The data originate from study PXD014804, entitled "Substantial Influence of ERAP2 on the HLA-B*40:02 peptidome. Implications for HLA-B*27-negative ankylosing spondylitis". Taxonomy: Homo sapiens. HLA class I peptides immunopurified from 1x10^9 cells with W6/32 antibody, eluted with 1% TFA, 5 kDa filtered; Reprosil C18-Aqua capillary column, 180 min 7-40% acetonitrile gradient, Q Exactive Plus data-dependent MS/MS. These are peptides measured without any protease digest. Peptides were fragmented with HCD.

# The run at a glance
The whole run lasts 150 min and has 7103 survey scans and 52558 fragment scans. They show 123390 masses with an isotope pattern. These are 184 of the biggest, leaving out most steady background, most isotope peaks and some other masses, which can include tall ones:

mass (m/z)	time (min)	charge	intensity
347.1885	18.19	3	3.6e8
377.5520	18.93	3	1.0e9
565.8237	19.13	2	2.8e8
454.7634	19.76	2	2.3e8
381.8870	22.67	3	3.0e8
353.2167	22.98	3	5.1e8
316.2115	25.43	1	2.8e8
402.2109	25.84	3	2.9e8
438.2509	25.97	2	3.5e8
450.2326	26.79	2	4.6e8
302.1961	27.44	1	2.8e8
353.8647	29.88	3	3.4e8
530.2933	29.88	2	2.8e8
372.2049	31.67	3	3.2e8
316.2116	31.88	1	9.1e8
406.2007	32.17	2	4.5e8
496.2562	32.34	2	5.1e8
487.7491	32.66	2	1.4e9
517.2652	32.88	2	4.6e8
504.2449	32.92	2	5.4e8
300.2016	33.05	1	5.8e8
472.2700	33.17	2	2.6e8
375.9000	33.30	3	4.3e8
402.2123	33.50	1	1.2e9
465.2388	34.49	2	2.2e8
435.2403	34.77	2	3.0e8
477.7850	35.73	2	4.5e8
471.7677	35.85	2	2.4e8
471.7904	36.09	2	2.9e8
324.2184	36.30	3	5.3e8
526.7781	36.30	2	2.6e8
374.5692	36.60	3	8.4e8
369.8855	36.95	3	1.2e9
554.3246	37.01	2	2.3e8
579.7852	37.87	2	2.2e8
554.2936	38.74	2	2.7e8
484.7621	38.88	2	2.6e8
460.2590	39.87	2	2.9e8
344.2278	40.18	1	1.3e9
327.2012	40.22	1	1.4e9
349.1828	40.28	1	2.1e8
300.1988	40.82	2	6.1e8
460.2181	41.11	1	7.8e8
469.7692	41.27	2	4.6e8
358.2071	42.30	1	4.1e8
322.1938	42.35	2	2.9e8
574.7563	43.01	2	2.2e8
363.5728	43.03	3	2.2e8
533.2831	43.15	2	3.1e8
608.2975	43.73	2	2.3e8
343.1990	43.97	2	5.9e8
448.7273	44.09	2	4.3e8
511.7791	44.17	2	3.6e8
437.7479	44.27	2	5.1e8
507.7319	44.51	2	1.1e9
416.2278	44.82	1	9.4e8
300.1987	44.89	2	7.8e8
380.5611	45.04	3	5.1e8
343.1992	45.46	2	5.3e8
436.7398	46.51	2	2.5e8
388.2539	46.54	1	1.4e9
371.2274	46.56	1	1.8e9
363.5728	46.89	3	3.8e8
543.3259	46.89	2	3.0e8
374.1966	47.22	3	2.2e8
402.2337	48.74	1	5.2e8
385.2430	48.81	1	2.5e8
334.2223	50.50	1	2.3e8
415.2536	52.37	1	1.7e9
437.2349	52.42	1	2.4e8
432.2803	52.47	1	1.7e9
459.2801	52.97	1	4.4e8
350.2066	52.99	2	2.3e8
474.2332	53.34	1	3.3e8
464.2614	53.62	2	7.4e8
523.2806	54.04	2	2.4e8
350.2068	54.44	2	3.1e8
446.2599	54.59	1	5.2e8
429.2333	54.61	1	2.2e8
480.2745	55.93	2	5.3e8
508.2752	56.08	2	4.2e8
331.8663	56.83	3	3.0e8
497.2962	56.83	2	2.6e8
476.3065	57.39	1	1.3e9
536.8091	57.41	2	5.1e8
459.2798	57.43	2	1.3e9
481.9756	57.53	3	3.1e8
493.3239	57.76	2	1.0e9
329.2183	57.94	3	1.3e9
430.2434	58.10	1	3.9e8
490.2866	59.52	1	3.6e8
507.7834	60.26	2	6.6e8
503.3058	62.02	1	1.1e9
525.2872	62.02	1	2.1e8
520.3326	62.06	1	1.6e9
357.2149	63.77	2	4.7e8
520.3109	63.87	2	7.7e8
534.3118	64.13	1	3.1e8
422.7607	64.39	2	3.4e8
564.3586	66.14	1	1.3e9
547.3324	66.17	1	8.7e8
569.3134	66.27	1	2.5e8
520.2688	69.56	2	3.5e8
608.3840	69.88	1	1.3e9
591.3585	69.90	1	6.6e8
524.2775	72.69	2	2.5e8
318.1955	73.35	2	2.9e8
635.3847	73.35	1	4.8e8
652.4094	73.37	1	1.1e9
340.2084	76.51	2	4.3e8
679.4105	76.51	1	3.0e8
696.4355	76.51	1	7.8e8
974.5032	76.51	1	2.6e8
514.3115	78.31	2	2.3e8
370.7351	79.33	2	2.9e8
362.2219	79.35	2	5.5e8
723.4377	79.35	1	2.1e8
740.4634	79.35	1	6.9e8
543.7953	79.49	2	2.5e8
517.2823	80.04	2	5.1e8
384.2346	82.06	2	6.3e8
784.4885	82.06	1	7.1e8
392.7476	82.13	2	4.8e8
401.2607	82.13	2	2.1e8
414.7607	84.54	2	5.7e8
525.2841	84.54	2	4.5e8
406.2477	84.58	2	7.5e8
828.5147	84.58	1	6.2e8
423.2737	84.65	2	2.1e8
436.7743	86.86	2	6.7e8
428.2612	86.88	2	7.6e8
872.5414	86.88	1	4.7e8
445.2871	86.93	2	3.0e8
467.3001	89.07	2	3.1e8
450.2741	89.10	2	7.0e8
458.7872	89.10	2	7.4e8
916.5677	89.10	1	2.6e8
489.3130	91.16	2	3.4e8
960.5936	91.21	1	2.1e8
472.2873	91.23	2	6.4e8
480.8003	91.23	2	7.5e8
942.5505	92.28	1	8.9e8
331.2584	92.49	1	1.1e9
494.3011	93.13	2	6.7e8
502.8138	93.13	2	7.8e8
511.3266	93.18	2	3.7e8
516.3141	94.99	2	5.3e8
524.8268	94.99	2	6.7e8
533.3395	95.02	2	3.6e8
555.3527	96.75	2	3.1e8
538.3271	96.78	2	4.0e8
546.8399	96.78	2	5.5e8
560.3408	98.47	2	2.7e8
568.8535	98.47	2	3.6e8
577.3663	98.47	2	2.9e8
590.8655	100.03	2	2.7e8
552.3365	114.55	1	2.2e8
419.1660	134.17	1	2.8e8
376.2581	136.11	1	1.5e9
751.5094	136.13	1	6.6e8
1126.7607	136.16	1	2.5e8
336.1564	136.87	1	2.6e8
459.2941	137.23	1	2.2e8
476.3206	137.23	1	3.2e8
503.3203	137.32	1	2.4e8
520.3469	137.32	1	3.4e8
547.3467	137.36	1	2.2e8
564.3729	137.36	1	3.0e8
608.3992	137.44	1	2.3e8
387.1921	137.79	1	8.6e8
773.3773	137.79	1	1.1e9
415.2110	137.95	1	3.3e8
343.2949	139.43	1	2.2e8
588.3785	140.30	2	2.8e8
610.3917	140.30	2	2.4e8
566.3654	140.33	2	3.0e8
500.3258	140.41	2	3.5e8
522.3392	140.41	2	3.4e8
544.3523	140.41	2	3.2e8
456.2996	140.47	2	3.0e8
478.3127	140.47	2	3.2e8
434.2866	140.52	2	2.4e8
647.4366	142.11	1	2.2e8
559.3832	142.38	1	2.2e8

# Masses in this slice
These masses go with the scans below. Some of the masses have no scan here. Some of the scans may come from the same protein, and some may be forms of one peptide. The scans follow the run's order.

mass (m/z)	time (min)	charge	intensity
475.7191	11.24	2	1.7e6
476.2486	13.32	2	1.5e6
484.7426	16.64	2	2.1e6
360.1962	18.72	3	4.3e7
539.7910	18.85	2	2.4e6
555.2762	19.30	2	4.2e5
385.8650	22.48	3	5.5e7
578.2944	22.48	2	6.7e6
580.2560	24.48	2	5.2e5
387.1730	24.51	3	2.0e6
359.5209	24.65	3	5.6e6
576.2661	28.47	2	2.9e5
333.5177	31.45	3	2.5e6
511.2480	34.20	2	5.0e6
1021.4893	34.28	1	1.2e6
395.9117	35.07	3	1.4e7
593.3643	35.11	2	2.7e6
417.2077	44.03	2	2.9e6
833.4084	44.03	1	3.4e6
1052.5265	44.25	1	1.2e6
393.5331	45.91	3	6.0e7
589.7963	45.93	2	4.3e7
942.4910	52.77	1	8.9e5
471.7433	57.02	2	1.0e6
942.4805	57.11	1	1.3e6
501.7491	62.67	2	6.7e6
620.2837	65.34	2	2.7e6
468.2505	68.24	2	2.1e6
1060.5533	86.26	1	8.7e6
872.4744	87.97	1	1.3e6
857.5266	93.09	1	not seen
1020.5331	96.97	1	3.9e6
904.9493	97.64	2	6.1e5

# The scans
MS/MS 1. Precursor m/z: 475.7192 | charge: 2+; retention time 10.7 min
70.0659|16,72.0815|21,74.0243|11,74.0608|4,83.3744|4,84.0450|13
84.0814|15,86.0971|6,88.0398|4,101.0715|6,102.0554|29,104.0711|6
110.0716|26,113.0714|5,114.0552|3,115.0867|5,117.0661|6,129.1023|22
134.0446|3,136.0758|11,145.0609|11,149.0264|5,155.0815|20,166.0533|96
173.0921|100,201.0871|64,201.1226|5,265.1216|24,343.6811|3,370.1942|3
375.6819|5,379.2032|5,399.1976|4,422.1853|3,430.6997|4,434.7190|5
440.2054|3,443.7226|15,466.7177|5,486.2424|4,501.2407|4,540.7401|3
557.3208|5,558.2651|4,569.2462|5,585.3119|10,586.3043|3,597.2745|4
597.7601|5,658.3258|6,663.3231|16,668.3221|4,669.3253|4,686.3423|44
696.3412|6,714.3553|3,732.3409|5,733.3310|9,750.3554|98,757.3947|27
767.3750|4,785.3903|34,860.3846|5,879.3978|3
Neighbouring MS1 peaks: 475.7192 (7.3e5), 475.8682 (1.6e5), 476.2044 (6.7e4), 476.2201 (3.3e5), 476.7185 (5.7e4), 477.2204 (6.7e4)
Annotation: 173.09 a2 | 750.36 y7 | 166.05 y1 | 201.09 b2 | 785.39 b8 | 102.06 immonium E | 757.39 a8 | 265.12 y2 | 72.08 immonium V | 663.32 y6 | 443.72 parent-CH4SO 2+ | 84.05 immonium E-H2O | 145.06 int SG | 733.33 y7-NH3 | 117.07 int SG-CO | 101.07 immonium Q | 466.72 parent-H2O 2+ | 201.12 y2-CH4SO | 732.34 y7-H2O | 375.68 y7 2+ | 767.38 b8-H2O | 501.24 b5 | 558.27 b6 | 879.40 y8 | 343.68 y7-CH4SO 2+ | 440.21 y8 2+
What it could be: {"AESGRGQVM[+15.9949]": 0.90}
Protein: Interleukin-32 (IL32, P24001)

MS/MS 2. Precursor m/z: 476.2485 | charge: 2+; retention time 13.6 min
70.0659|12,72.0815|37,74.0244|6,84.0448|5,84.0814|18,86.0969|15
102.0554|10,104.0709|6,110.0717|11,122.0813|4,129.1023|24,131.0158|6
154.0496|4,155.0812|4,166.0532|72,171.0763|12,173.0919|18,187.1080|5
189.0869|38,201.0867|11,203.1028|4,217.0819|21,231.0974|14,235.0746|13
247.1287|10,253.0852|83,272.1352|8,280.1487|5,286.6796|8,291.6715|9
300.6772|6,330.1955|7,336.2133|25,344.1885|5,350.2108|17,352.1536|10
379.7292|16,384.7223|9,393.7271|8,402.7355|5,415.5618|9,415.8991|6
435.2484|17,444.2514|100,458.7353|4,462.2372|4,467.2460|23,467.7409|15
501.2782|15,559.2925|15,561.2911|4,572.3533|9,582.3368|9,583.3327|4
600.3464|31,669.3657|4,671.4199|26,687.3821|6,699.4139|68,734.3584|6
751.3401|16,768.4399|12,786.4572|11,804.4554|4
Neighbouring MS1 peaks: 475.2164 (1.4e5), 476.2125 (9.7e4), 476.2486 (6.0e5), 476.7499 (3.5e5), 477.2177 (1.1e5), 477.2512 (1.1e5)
Annotation: 444.25 parent-CH4SO 2+ | 253.09 y2 | 166.05 y1 | 699.41 b6 | 189.09 y2-CH4SO | 72.08 immonium V | 600.35 b5 | 671.42 a6 | 467.25 parent-H2O 2+ | 217.08 int DT | 84.08 immonium K-NH3 | 350.21 b6 2+ | 501.28 b4 | 467.74 parent-NH3 2+ | 235.07 y2-H2O | 768.44 b7-H2O | 352.15 y3 | 102.06 y1-CH4SO | 291.67 b5-H2O 2+ | 572.35 a5 | 582.34 b5-H2O | 384.72 b7-H2O 2+ | 393.73 b7 2+ | 272.14 b2 | 300.68 b5 2+ | 187.11 int VS
What it could be: {"RDTKVVSM[+15.9949]": 0.99}
Protein: DNA polymerase delta catalytic subunit (POLD1, P28340)

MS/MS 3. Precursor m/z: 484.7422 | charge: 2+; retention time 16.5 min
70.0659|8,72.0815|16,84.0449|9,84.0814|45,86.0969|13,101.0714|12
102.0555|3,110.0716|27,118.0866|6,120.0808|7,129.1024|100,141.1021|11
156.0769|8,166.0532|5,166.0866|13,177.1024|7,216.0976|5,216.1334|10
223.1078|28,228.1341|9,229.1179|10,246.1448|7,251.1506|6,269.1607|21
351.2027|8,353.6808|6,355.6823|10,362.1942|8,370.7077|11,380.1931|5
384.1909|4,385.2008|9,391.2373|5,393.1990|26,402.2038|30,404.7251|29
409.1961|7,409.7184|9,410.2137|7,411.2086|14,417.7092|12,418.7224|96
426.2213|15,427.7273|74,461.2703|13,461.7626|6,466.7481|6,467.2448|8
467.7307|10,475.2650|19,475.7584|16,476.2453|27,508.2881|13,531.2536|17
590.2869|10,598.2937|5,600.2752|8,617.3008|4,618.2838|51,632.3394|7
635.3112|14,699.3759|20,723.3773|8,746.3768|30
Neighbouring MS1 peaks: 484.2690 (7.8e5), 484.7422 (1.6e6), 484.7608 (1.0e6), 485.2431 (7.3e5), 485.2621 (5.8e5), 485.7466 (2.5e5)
Annotation: 618.28 b6 | 84.08 immonium K-NH3 | 402.20 b8 2+ | 746.38 b7 | 223.11 y2 | 393.20 b8-H2O 2+ | 531.25 b5 | 166.09 y1 | 590.29 a6 | 84.04 immonium E-H2O | 600.28 b6-H2O | 351.20 y3 | 120.08 immonium F | 102.06 immonium E
What it could be: {"RETGSSKGF": 0.99}
Protein: Nucleolin (NCL, P19338)

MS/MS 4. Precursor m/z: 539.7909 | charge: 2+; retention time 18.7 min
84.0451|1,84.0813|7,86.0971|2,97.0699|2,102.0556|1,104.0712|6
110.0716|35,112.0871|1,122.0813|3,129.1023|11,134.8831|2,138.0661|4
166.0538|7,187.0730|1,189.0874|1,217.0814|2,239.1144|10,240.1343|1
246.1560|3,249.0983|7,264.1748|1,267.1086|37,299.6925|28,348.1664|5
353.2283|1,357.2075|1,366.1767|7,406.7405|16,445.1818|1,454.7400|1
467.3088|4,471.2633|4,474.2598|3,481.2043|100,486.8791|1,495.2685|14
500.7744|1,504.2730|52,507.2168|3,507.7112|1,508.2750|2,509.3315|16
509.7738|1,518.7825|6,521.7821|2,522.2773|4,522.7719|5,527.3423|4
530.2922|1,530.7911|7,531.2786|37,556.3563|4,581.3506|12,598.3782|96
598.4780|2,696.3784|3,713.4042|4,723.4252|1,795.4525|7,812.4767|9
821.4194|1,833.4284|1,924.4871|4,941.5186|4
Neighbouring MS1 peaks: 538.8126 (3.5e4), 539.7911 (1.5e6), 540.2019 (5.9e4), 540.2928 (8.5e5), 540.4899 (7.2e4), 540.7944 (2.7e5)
Annotation: 481.20 b4 | 598.38 y5 | 267.11 b2 | 531.28 parent-NH3 2+ | 110.07 immonium H | 299.69 y5 2+ | 406.74 y7 2+ | 509.33 int PVRR | 495.27 b8 2+ | 581.35 y5-NH3 | 239.11 a2 | 812.48 y7 | 366.18 b3 | 795.45 y7-NH3 | 530.79 parent-H2O 2+ | 249.10 b2-H2O | 348.17 b3-H2O | 471.26 y8 2+ | 924.49 y8-NH3 | 713.40 y6 | 941.52 y8 | 246.16 y2 | 696.38 y6-NH3 | 353.23 int PVR | 833.43 b7 | 102.06 immonium E | 112.09 immonium R-NH3 | 84.05 immonium E-H2O | 357.21 y6 2+
What it could be: {"HEVDPVRRA": 0.99}
Protein: G1/S-specific cyclin-D2 (CCND2, P30279)

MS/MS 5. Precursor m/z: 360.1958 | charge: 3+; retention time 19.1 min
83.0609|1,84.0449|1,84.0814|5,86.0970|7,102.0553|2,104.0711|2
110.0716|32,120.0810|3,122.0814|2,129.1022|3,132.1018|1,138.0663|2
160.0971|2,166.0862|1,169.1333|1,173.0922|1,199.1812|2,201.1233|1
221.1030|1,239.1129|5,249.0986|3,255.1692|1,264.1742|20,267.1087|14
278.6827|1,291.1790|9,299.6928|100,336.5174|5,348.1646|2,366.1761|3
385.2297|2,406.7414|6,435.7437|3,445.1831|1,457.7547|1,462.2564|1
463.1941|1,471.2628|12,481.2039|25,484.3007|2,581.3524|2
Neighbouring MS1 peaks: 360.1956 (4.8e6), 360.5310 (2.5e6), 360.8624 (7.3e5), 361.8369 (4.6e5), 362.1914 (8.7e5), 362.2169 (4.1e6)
Same neutral mass as scan 4, at another charge and at about the same time. The peaks in common include scan 4's b2, b3, b4, y5 2+, y7 2+ and y8 2+.
Annotation: 299.69 y5 2+ | 110.07 immonium H | 481.20 b4 | 267.11 b2 | 471.26 y8 2+ | 291.18 y5-NH3 2+ | 406.74 y7 2+ | 239.11 a2 | 249.10 b2-H2O | 366.18 b3 | 385.23 y3-NH3 | 484.30 y4-NH3 | 348.16 b3-H2O | 581.35 y5-NH3 | 102.06 immonium E | 84.04 immonium E-H2O | 462.26 y8-H2O 2+ | 463.19 b4-H2O
What it could be: {"HEVDPVRRA": 0.99}
Protein: G1/S-specific cyclin-D2 (CCND2, P30279)

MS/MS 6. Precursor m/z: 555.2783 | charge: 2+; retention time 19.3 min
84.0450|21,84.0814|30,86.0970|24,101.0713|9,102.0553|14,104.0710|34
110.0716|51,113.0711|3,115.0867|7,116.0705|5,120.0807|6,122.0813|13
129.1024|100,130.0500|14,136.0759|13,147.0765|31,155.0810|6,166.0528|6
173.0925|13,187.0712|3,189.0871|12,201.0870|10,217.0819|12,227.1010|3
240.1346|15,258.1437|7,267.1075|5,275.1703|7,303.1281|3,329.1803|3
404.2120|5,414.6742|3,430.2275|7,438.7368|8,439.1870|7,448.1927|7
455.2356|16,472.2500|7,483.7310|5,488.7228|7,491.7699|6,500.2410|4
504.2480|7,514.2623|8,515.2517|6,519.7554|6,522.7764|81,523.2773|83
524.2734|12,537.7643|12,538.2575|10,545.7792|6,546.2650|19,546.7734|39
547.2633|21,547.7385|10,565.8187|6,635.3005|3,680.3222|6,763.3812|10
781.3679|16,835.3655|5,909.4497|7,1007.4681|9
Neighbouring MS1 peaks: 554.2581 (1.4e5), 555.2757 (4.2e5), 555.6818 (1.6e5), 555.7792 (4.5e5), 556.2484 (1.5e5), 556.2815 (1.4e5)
Annotation: 147.08 y1 | 84.08 immonium K-NH3 | 84.05 immonium E-H2O | 546.27 parent-H2O 2+ | 455.24 y7 2+ | 781.37 y6 | 102.06 immonium E | 130.05 y1-NH3 | 173.09 a2 | 201.09 b2 | 101.07 immonium Q | 258.14 y2-NH3 | 430.23 b4 | 275.17 y2 | 680.32 y5 | 519.76 y8 2+ | 120.08 immonium F | 404.21 y3 | 329.18 b3
What it could be: {"AEKTFEEKQ": 0.99}
Protein: Nucleolin (NCL, P19338)

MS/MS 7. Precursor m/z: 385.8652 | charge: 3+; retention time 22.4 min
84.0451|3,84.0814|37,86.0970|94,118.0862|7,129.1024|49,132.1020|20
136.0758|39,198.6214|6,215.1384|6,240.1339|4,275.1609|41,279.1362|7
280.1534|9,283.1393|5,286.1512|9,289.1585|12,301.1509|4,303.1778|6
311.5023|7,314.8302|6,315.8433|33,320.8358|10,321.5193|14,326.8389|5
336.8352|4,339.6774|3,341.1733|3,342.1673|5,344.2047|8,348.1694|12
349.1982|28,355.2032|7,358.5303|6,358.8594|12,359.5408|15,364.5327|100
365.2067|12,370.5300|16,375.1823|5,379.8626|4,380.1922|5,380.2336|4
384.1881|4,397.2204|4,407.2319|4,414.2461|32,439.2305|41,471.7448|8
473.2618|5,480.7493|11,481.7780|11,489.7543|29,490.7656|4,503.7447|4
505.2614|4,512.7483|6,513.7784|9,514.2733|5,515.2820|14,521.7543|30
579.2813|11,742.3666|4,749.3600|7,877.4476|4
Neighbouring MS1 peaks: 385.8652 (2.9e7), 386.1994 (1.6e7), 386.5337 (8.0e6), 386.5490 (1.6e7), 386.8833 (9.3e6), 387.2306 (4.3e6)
Annotation: 364.53 parent-CH4SO 3+ | 86.10 immonium L/I | 439.23 b7 2+ | 136.08 immonium Y | 84.08 immonium K-NH3 | 414.25 b3 | 132.10 y1 | 515.28 y5-CH4SO | 289.16 b4 2+ | 579.28 y5 | 280.15 b4-H2O 2+ | 286.15 b2 | 749.36 b6 | 279.14 y2 | 215.14 y2-CH4SO | 198.62 b3-H2O 2+ | 512.75 b8 2+ | 375.18 b6 2+ | 380.19 parent-NH3 3+ | 301.15 int GDK | 397.22 b3-NH3 | 877.45 b7 | 379.86 parent-H2O 3+ | 503.74 b8-H2O 2+ | 407.23 y3 | 84.05 immonium E-H2O
What it could be: {"REKYGDKM[+15.9949]L": 0.99}
Protein: Eukaryotic translation initiation factor 3 subunit L (EIF3L, Q9Y262)

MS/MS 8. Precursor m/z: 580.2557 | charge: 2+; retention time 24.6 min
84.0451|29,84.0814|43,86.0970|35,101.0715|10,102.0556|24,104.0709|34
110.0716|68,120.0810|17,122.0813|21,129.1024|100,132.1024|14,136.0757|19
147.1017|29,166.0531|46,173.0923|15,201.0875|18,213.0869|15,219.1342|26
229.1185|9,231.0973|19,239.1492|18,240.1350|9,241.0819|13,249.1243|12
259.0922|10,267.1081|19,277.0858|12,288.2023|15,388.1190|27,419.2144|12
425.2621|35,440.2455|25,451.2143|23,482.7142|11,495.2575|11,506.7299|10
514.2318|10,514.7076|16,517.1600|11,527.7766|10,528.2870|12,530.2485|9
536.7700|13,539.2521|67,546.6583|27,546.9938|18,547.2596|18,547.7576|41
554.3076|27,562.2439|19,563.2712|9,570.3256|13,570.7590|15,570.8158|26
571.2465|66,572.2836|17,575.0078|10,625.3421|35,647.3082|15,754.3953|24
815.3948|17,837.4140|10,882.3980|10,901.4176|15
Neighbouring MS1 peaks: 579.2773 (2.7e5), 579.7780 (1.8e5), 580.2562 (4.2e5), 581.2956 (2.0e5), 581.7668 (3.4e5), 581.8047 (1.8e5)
Annotation: 110.07 immonium H | 571.25 parent-H2O 2+ | 425.26 y3 | 625.34 y5 | 86.10 immonium L/I | 84.05 immonium E-H2O | 554.31 y4 | 388.12 b3-H2O | 754.40 y6 | 102.06 a1 | 451.21 y7 2+ | 231.10 a2 | 514.71 b8 2+ | 288.20 y2 | 901.42 y7 | 132.10 y1 | 241.08 b2-H2O | 419.21 y7-CH4SO 2+ | 517.16 b4-H2O | 506.73 y8-H2O 2+ | 259.09 b2
What it could be: {"EEM[+15.9949]EAEHRL": 0.99}
Protein: DNA polymerase delta catalytic subunit (POLD1, P28340)

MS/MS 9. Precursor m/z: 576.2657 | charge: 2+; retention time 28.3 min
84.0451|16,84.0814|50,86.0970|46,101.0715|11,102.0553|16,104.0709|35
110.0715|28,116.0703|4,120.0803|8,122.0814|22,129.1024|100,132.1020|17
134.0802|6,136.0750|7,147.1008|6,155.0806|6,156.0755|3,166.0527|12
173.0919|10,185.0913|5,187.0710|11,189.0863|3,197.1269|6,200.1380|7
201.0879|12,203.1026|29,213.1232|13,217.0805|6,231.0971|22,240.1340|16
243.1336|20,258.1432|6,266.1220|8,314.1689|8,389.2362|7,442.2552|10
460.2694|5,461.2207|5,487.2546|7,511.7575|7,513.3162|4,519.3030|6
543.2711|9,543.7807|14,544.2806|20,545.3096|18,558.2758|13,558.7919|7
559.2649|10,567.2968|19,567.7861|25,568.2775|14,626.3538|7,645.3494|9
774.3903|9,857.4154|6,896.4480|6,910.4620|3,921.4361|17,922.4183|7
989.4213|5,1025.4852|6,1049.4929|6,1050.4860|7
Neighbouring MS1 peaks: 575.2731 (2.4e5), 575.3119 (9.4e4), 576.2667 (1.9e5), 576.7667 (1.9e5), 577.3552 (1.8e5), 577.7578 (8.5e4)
Annotation: 84.08 immonium K-NH3 | 86.10 immonium L/I | 203.10 a2 | 231.10 b2 | 243.13 y2-H2O | 132.10 y1 | 921.44 y8 | 102.06 immonium E | 84.05 immonium E-H2O | 101.07 immonium Q | 645.35 y6 | 774.39 y7 | 389.24 y3 | 1050.49 y9 | 460.27 y4 | 461.22 y8 2+
What it could be: {"TEM[+15.9949]EGQAKEL": 0.99}
Protein: Uveal autoantigen with coiled-coil domains and ankyrin repeats (UACA, Q9BZF9)

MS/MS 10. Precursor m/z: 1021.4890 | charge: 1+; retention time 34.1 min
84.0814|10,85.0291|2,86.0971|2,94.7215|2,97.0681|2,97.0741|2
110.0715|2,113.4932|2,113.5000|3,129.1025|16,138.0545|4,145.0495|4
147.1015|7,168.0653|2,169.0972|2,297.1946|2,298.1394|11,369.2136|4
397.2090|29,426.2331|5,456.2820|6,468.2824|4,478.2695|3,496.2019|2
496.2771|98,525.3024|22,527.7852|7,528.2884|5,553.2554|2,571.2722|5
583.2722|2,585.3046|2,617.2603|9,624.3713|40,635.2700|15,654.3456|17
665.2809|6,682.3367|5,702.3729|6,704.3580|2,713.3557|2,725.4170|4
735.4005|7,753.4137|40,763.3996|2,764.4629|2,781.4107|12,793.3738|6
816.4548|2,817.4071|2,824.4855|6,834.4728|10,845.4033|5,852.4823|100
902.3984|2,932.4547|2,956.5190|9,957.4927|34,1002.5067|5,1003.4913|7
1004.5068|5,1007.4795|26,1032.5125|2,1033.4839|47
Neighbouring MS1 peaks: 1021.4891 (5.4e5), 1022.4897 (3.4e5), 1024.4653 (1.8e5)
Annotation: 957.49 parent-CH4SO | 635.27 b5 | 781.41 b7-CH4SO | 84.08 immonium K-NH3 | 617.26 b5-H2O | 1003.49 parent-H2O | 845.40 b7 | 571.27 b5-CH4SO | 369.21 y4-H2O | 86.10 immonium L/I | 932.45 b8 | 817.41 a7
What it could be: {"KEM[+15.9949]ETPLSA": 0.90}
Protein: BAG family molecular chaperone regulator 1 (BAG1, Q99933)

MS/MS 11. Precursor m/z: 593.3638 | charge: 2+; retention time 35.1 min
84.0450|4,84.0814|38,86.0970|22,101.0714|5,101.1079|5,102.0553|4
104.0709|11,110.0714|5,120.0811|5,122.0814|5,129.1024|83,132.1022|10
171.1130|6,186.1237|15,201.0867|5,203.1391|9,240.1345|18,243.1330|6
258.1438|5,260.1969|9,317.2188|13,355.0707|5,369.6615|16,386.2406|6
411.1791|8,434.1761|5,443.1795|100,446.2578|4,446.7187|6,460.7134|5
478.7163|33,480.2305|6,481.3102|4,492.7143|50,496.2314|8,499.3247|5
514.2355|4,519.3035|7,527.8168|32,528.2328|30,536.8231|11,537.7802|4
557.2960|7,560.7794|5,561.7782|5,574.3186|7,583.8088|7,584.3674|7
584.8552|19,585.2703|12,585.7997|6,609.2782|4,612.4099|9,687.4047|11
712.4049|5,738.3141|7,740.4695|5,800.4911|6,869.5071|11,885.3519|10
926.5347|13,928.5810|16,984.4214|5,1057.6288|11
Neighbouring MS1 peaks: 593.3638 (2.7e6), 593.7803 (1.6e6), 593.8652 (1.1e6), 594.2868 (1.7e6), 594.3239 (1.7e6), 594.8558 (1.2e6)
Annotation: 84.08 immonium K-NH3 | 527.82 b9 2+ | 86.10 immonium L/I | 584.86 parent-NH3 2+ | 240.13 b2-H2O | 928.58 y8 | 317.22 y3 | 926.53 b8 | 869.51 b7 | 1057.63 y9 | 687.40 y6 | 132.10 y1 | 260.20 y2 | 612.41 b5 | 557.30 y5-NH3 | 574.32 y5 | 519.30 b9-NH3 2+ | 800.49 y7 | 386.24 b3 | 258.14 b2 | 499.32 b4 | 101.07 immonium Q | 101.11 a1 | 740.47 b6 | 102.06 immonium E | 446.26 y4 | 84.05 immonium E-H2O | 481.31 b4-H2O
What it could be: {"KEKLIQEGKL": 0.99}
Protein: NADH dehydrogenase [ubiquinone] 1 beta subcomplex subunit 4 (NDUFB4, O95168)

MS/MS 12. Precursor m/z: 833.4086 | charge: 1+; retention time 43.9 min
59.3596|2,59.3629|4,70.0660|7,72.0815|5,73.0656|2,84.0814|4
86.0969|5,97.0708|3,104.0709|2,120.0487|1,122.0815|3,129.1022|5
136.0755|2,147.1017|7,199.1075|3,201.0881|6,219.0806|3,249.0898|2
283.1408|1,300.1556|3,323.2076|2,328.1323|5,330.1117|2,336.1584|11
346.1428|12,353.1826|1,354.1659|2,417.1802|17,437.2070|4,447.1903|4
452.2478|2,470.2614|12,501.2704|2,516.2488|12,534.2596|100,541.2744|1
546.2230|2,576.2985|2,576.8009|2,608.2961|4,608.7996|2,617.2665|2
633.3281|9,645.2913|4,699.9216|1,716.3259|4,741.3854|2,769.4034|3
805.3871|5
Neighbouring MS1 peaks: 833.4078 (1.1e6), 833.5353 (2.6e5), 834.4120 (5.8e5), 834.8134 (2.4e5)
Annotation: 534.26 y5 | 417.18 int PTM[+15.9949]A | 470.26 y5-CH4SO | 346.14 int PTM[+15.9949] | 516.25 y5-H2O | 336.16 y3 | 633.33 y6 | 70.07 immonium P | 201.09 b2 | 328.13 int PTM[+15.9949]-H2O | 72.08 immonium V | 716.33 b7 | 645.29 b6 | 437.21 y4 | 300.16 b3 | 219.08 int M[+15.9949]A | 199.11 int PT | 249.09 int TM[+15.9949]
What it could be: {"AEVPTM[+15.9949]AV": 0.99}
Protein: DNA-directed RNA polymerases I and III subunit RPAC1 (POLR1C, O15160)

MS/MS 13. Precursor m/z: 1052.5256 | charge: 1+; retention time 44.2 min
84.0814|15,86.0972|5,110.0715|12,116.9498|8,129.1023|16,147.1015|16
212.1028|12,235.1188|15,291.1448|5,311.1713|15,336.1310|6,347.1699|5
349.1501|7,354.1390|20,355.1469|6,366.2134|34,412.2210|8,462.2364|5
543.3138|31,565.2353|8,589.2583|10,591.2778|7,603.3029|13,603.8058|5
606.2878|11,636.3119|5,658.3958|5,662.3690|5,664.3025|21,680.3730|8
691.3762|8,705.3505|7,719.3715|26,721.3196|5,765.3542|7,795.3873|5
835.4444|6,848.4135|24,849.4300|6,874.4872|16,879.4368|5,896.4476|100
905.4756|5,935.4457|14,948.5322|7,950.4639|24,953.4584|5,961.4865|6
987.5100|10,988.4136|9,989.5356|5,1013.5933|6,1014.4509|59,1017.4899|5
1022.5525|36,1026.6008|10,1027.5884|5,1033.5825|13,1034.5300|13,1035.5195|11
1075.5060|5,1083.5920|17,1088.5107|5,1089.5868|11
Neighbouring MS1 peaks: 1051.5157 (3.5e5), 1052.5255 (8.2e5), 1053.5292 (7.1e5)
Annotation: 719.37 b6 | 848.41 b7 | 84.08 immonium K-NH3 | 935.45 b8 | 606.29 b5 | 589.26 b5-NH3 | 691.38 a6 | 795.39 y7 | 86.10 immonium L/I
What it could be: {"KEYGQIESV": 0.90}
Protein: RNA-binding protein 34 (RBM34, P42696)

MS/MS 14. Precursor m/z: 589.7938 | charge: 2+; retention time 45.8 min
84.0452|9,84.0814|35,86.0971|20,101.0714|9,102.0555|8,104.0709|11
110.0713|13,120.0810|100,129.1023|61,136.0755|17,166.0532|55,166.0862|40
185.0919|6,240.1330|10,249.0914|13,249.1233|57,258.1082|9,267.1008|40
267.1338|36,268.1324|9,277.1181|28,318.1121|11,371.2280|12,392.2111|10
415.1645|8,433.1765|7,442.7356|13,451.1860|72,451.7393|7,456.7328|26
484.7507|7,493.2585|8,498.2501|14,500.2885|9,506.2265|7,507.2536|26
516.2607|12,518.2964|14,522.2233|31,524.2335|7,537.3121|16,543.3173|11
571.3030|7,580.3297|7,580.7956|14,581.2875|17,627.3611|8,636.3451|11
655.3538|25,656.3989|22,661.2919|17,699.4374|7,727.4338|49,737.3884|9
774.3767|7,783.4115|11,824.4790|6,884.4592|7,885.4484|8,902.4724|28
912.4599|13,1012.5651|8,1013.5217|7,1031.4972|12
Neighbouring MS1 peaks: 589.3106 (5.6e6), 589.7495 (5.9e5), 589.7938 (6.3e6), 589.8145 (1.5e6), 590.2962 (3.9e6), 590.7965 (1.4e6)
Annotation: 120.08 immonium F | 249.12 a2 | 166.09 y1 | 267.13 y2 | 84.08 immonium K-NH3 | 902.47 y7 | 277.12 b2 | 456.73 b7 2+ | 507.25 b8 2+ | 655.35 b5 | 86.10 immonium L/I | 661.29 y5 | 581.29 parent-NH3 2+ | 580.80 parent-H2O 2+ | 498.25 b8-H2O 2+ | 518.30 b4 | 110.07 immonium H | 912.46 b7 | 442.74 y7-H2O 2+ | 516.26 y8 2+ | 783.41 b6 | 392.21 b6 2+ | 500.29 b4-H2O | 101.07 immonium Q | 258.11 int QE | 84.05 immonium E-H2O | 102.06 immonium E | 885.45 y7-NH3 | 627.36 a5 | 506.23 y4-H2O | 524.23 y4 | 451.74 y7 2+ | 774.38 y6 | 884.46 y7-H2O
What it could be: {"FEKIHQETF": 0.99}
Protein: Splicing factor 3B subunit 3 (SF3B3, Q15393)
Likely co-fragmented peptide: KEITALAPSTM[+15.9949]/2 at m/z 589.31, with 166.05 y1 | 267.10 y2 | 371.23 b3 | 451.19 y4 | 522.22 y5 | 656.40 b6 | 727.43 b7 | 1012.57 b10

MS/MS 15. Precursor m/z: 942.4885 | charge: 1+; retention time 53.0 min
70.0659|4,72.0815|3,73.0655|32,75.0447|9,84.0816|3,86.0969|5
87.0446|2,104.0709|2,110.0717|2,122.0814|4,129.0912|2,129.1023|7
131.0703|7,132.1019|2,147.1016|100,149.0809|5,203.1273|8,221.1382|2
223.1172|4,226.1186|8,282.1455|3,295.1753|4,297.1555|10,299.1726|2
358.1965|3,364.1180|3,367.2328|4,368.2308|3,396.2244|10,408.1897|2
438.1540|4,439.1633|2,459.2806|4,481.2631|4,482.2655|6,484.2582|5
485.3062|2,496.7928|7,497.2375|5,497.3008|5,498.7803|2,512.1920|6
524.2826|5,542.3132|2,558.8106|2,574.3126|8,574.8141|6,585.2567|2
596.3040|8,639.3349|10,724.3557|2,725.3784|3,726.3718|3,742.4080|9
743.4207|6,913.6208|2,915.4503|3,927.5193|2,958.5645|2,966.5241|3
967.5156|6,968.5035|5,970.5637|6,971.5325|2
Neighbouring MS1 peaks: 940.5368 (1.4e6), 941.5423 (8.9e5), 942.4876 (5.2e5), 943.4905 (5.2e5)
Annotation: 742.41 y7 | 596.30 b6 | 497.24 b5 | 86.10 immonium L/I | 70.07 immonium P | 72.08 immonium V | 725.38 y7-NH3 | 724.36 b7 | 408.19 b4-H2O | 132.10 y1
What it could be: {"AEPQAVQSL": 0.90}
Protein: MSL complex subunit 3B (MSL3B, P0C860)

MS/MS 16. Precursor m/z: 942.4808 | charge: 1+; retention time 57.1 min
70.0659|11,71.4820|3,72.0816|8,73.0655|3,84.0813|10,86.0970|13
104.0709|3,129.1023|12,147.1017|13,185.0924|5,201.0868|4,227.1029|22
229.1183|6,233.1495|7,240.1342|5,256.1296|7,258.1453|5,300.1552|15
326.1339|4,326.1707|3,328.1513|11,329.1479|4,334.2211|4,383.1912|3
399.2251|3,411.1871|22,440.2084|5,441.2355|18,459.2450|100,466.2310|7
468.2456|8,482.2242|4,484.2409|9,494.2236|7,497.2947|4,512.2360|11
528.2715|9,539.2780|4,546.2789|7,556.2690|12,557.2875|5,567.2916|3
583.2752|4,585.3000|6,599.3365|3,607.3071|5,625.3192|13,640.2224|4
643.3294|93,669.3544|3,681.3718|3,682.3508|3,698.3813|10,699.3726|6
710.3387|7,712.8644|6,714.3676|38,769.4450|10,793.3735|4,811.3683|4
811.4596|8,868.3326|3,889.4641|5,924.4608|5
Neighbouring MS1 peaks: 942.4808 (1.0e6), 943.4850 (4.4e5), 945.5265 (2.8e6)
Annotation: 459.25 y4 | 643.33 y6 | 714.37 y7 | 411.19 int PSPE | 227.10 int PE | 441.24 y4-H2O | 300.16 b3 | 625.32 y6-H2O | 86.10 immonium L/I | 328.15 int PET | 70.07 immonium P | 512.24 int PSPET | 484.24 b5 | 528.27 y5-H2O | 72.08 immonium V | 710.34 b7 | 256.13 int APS | 233.15 y2 | 546.28 y5 | 466.23 b5-H2O | 229.12 b2 | 924.46 parent-H2O | 185.09 int PS | 793.37 b8-H2O | 201.09 int EA
What it could be: {"VEAPSPETI": 0.99}
Protein: TOX high mobility group box family member 4 (TOX4, O94842)

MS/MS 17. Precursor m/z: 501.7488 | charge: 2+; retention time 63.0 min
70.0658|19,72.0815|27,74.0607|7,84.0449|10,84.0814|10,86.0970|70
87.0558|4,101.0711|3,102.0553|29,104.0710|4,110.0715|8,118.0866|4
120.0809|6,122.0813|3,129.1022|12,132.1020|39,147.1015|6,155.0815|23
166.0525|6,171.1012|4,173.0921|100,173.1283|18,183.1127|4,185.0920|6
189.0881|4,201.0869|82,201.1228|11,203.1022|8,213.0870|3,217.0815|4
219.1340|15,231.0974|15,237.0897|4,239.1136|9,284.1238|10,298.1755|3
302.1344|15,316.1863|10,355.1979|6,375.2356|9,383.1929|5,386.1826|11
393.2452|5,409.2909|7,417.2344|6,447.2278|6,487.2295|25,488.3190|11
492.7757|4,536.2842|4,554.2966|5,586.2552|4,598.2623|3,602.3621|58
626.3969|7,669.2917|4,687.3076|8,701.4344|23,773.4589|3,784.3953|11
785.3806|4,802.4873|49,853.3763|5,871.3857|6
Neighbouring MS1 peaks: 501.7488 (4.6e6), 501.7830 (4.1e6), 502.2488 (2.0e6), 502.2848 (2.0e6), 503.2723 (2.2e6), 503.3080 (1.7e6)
Annotation: 173.09 a2 | 201.09 b2 | 86.10 immonium L/I | 132.10 y1 | 102.06 immonium E | 487.23 int TFHT | 70.07 immonium P | 231.10 int ET | 302.13 b3 | 219.13 y2 | 201.12 y2-H2O | 784.40 y7-H2O | 386.18 int TFH | 284.12 b3-H2O | 316.19 y3 | 84.04 immonium E-H2O | 239.11 int HT | 203.10 int ET-CO | 687.31 b6 | 110.07 immonium H | 74.06 immonium T | 871.39 b8 | 417.23 y4 | 185.09 int PS | 120.08 immonium F | 853.38 b8-H2O | 554.30 y5 | 536.28 y5-H2O | 213.09 int ET-H2O | 298.18 y3-H2O
What it could be: {"AETFHTPSL": 0.99}
Protein: TOX high mobility group box family member 4 (TOX4, O94842)
Likely co-fragmented peptide: AETVNLRSL/2 at m/z 501.78, with 375.24 y3 | 488.32 y4 | 602.36 y5 | 701.43 y6

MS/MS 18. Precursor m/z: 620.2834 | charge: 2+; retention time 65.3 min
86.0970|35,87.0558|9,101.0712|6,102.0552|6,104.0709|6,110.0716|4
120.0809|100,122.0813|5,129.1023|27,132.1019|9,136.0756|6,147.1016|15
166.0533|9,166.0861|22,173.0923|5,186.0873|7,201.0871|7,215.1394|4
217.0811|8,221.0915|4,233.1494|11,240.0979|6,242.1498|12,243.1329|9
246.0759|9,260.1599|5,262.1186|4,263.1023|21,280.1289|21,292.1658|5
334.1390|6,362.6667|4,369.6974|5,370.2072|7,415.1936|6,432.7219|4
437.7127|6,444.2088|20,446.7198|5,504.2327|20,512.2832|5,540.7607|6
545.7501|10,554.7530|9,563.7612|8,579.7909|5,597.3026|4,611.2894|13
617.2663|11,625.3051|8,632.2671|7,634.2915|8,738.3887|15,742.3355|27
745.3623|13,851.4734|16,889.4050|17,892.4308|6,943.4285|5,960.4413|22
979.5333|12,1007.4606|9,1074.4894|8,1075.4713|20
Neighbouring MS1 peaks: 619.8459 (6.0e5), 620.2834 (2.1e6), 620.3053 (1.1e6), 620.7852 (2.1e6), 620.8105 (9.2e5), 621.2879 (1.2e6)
Annotation: 120.08 immonium F | 742.34 b7 | 166.09 y1 | 960.44 b9 | 280.13 y2 | 263.10 y2-NH3 | 444.21 b4 | 889.41 b8 | 87.06 immonium N | 1074.49 b10 | 334.14 y3-NH3 | 102.06 immonium E | 262.12 y2-H2O | 362.67 b7-H2O 2+
What it could be: {"KEADPSNFANF": 0.99}
Protein: Epidermal growth factor receptor substrate 15 (EPS15, P42566)

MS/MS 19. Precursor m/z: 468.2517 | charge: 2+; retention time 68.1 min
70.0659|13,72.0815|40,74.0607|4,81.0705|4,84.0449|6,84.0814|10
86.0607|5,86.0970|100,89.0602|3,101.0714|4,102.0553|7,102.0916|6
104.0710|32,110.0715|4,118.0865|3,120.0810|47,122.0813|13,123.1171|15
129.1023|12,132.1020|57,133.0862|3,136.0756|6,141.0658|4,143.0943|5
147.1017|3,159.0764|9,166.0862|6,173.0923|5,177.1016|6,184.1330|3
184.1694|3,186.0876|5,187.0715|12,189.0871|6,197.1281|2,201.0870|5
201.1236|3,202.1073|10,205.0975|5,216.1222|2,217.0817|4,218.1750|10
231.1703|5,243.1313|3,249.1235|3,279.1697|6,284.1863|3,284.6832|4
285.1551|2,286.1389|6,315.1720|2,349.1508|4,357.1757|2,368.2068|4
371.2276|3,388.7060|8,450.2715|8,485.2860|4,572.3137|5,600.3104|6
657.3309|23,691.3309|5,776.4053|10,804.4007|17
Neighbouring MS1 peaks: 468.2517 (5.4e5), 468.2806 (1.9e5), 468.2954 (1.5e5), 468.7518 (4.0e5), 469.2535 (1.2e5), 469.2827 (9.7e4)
Annotation: 86.10 immonium L/I | 132.10 y1 | 120.08 immonium F | 657.33 b7 | 804.40 b8 | 187.07 b2 | 776.41 a8 | 159.08 a2 | 102.06 immonium E | 279.17 y2 | 84.04 immonium E-H2O | 177.10 int GF-CO | 600.31 b6 | 572.31 a6 | 205.10 int GF | 201.12 int SI
What it could be: {"GERGSIGFL": 0.60, "none of these": 0.40}
Protein: Splicing factor 3B subunit 3 (SF3B3, Q15393), if the peptide is right

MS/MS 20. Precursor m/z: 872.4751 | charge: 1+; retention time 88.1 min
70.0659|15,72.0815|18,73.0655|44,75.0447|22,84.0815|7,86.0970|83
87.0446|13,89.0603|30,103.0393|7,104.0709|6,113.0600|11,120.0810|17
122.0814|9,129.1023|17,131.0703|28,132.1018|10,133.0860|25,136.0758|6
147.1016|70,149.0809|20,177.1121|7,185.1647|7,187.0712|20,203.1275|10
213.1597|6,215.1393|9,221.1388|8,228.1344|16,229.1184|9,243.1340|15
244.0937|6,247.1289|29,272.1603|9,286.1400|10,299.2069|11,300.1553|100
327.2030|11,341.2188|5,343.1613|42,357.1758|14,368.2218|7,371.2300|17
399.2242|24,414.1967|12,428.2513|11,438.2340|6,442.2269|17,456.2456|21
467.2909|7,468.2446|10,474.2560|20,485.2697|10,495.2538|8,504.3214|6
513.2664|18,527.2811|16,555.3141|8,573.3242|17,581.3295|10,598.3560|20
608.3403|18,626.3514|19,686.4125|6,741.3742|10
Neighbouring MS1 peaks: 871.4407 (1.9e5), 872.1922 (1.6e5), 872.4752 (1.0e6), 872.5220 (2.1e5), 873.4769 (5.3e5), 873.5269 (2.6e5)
Annotation: 300.16 b3 | 86.10 immonium L/I | 343.16 int GGLD | 247.13 y2 | 399.22 b4 | 456.25 b5 | 598.36 a7 | 187.07 b2 | 474.26 y5 | 626.35 b7 | 72.08 immonium V | 608.34 b7-H2O | 513.27 b6 | 573.32 y6 | 371.23 a4 | 228.13 int GGL | 428.25 a5 | 327.20 int LVGG | 286.14 int GLD | 485.27 a6 | 132.10 y1 | 741.37 b8 | 229.12 y2-H2O | 272.16 a3 | 555.31 y6-H2O | 495.25 b6-H2O | 438.23 b5-H2O | 686.41 y7
What it could be: {"GELVGGLDI": 0.99}
Protein: Glutaredoxin-3 (GLRX3, O76003)

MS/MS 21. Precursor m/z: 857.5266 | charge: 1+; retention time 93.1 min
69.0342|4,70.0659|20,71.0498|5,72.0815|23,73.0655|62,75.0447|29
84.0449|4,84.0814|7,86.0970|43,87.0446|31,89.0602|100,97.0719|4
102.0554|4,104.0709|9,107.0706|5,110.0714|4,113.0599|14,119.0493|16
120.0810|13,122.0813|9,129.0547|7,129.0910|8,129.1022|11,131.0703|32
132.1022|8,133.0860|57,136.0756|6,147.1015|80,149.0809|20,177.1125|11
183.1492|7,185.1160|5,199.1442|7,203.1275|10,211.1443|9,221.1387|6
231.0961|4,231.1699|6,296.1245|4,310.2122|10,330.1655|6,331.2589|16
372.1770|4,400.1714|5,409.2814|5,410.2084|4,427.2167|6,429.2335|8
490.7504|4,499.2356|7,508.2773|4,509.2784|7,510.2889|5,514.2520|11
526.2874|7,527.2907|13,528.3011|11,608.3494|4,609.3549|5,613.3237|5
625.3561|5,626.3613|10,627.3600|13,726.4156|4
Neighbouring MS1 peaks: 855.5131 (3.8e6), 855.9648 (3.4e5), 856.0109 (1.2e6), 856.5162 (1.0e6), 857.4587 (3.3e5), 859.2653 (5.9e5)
Annotation: 86.10 immonium L/I | 72.08 immonium V | 528.30 b5 | 132.10 y1 | 429.23 b4 | 330.17 b3 | 231.17 y2 | 609.35 b6-H2O | 510.29 b5-H2O | 102.06 immonium E | 84.04 immonium E-H2O | 231.10 b2
What it could be: {"TEVVVVVL": 0.90}
Protein: Tetraspanin-3 (TSPAN3, O60637)

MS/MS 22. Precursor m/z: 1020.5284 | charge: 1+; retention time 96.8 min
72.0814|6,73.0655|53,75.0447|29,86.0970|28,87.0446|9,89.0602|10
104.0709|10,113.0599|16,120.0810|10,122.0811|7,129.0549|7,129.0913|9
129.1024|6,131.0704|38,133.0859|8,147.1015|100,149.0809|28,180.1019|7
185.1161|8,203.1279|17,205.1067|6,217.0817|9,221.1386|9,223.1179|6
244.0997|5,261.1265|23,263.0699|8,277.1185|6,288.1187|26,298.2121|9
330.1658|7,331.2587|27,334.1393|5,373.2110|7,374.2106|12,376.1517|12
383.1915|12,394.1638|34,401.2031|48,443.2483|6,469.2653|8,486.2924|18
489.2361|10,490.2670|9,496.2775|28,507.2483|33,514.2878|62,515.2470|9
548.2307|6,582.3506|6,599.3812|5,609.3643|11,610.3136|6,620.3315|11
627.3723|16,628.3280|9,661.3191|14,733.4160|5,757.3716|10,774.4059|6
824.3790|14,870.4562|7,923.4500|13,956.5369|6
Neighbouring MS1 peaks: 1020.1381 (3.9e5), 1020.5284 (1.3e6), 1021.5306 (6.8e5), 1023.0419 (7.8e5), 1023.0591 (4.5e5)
Annotation: 514.29 b5 | 401.20 b4 | 394.16 y3 | 507.25 y4 | 86.10 immonium L/I | 496.28 b5-H2O | 288.12 b3 | 486.29 a5 | 627.37 b6 | 383.19 b4-H2O | 374.21 int LIM[+15.9949] | 376.15 y3-H2O | 620.33 y5 | 609.36 b6-H2O | 489.24 y4-H2O | 298.21 int ALL | 217.08 b2 | 373.21 a4 | 330.17 y3-CH4SO | 774.41 b7 | 443.25 y4-CH4SO | 733.42 y6
What it could be: {"SEALLIM[+15.9949]DL": 0.99}
Protein: Deubiquitinase MYSM1 (MYSM1, Q5VVJ2)

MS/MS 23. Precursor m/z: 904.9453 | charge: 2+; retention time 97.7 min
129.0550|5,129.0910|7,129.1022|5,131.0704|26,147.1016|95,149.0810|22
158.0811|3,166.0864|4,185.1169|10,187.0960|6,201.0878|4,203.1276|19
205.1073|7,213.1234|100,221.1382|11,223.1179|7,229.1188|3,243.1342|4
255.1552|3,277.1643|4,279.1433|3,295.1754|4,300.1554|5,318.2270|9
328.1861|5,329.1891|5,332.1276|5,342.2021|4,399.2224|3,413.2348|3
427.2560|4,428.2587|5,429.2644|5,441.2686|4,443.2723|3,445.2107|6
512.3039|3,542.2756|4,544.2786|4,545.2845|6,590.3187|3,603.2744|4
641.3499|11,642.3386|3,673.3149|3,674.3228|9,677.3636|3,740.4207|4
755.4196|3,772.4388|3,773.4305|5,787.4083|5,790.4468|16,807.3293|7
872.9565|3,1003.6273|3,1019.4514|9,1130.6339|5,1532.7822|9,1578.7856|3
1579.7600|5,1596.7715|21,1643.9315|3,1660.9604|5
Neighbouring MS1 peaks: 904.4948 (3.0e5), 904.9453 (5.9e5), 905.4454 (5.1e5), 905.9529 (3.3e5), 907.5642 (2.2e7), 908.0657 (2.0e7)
Annotation: none
What it could be: no reliable match

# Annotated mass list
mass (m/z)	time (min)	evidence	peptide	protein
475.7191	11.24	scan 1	AESGRGQVM[+15.9949]	IL32
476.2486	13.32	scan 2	RDTKVVSM[+15.9949]	POLD1
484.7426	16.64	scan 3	RETGSSKGF	NCL
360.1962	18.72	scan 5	HEVDPVRRA	CCND2
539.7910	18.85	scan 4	HEVDPVRRA	CCND2
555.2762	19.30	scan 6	AEKTFEEKQ	NCL
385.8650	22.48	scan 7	REKYGDKM[+15.9949]L	EIF3L
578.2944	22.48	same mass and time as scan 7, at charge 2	REKYGDKM[+15.9949]L	EIF3L
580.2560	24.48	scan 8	EEM[+15.9949]EAEHRL	POLD1
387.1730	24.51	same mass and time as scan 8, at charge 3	EEM[+15.9949]EAEHRL	POLD1
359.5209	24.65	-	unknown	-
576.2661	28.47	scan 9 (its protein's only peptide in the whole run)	TEM[+15.9949]EGQAKEL	UACA (rests on one peptide)
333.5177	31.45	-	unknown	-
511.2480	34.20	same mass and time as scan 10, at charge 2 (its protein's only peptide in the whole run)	KEM[+15.9949]ETPLSA	BAG1 (rests on one peptide)
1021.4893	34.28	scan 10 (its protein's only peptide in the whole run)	KEM[+15.9949]ETPLSA	BAG1 (rests on one peptide)
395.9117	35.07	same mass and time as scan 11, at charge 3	KEKLIQEGKL	NDUFB4
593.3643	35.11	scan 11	KEKLIQEGKL	NDUFB4
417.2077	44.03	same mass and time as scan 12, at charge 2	AEVPTM[+15.9949]AV	POLR1C
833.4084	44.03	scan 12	AEVPTM[+15.9949]AV	POLR1C
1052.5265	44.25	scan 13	KEYGQIESV	RBM34
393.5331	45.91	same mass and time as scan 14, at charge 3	FEKIHQETF	SF3B3
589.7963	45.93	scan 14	FEKIHQETF	SF3B3
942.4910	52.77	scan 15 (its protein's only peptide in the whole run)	AEPQAVQSL	MSL3B (rests on one peptide)
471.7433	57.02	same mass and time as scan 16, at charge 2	VEAPSPETI	TOX4
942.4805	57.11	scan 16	VEAPSPETI	TOX4
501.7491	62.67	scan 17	AETFHTPSL	TOX4
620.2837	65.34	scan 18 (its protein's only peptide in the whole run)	KEADPSNFANF	EPS15 (rests on one peptide)
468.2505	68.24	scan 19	GERGSIGFL (uncertain)	SF3B3, if the peptide is right
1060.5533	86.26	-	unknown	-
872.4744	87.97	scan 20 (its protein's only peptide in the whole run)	GELVGGLDI	GLRX3 (rests on one peptide)
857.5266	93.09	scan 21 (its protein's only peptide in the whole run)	TEVVVVVL	TSPAN3 (rests on one peptide)
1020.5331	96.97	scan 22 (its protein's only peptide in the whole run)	SEALLIM[+15.9949]DL	MYSM1 (rests on one peptide)
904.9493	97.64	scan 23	unknown	-

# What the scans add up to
- Scans 2 and 8: 2 peptides of DNA polymerase delta catalytic subunit (POLD1, P28340). These scans cover residues 42-50 and 444-451 of its 1107 residues.
- Scans 3 and 6: 2 peptides of Nucleolin (NCL, P19338). These scans cover residues 442-450 and 604-612 of its 710 residues.
- Scans 16 and 17: 2 peptides of TOX high mobility group box family member 4 (TOX4, O94842). These scans cover residues 24-32 and 529-537 of its 621 residues.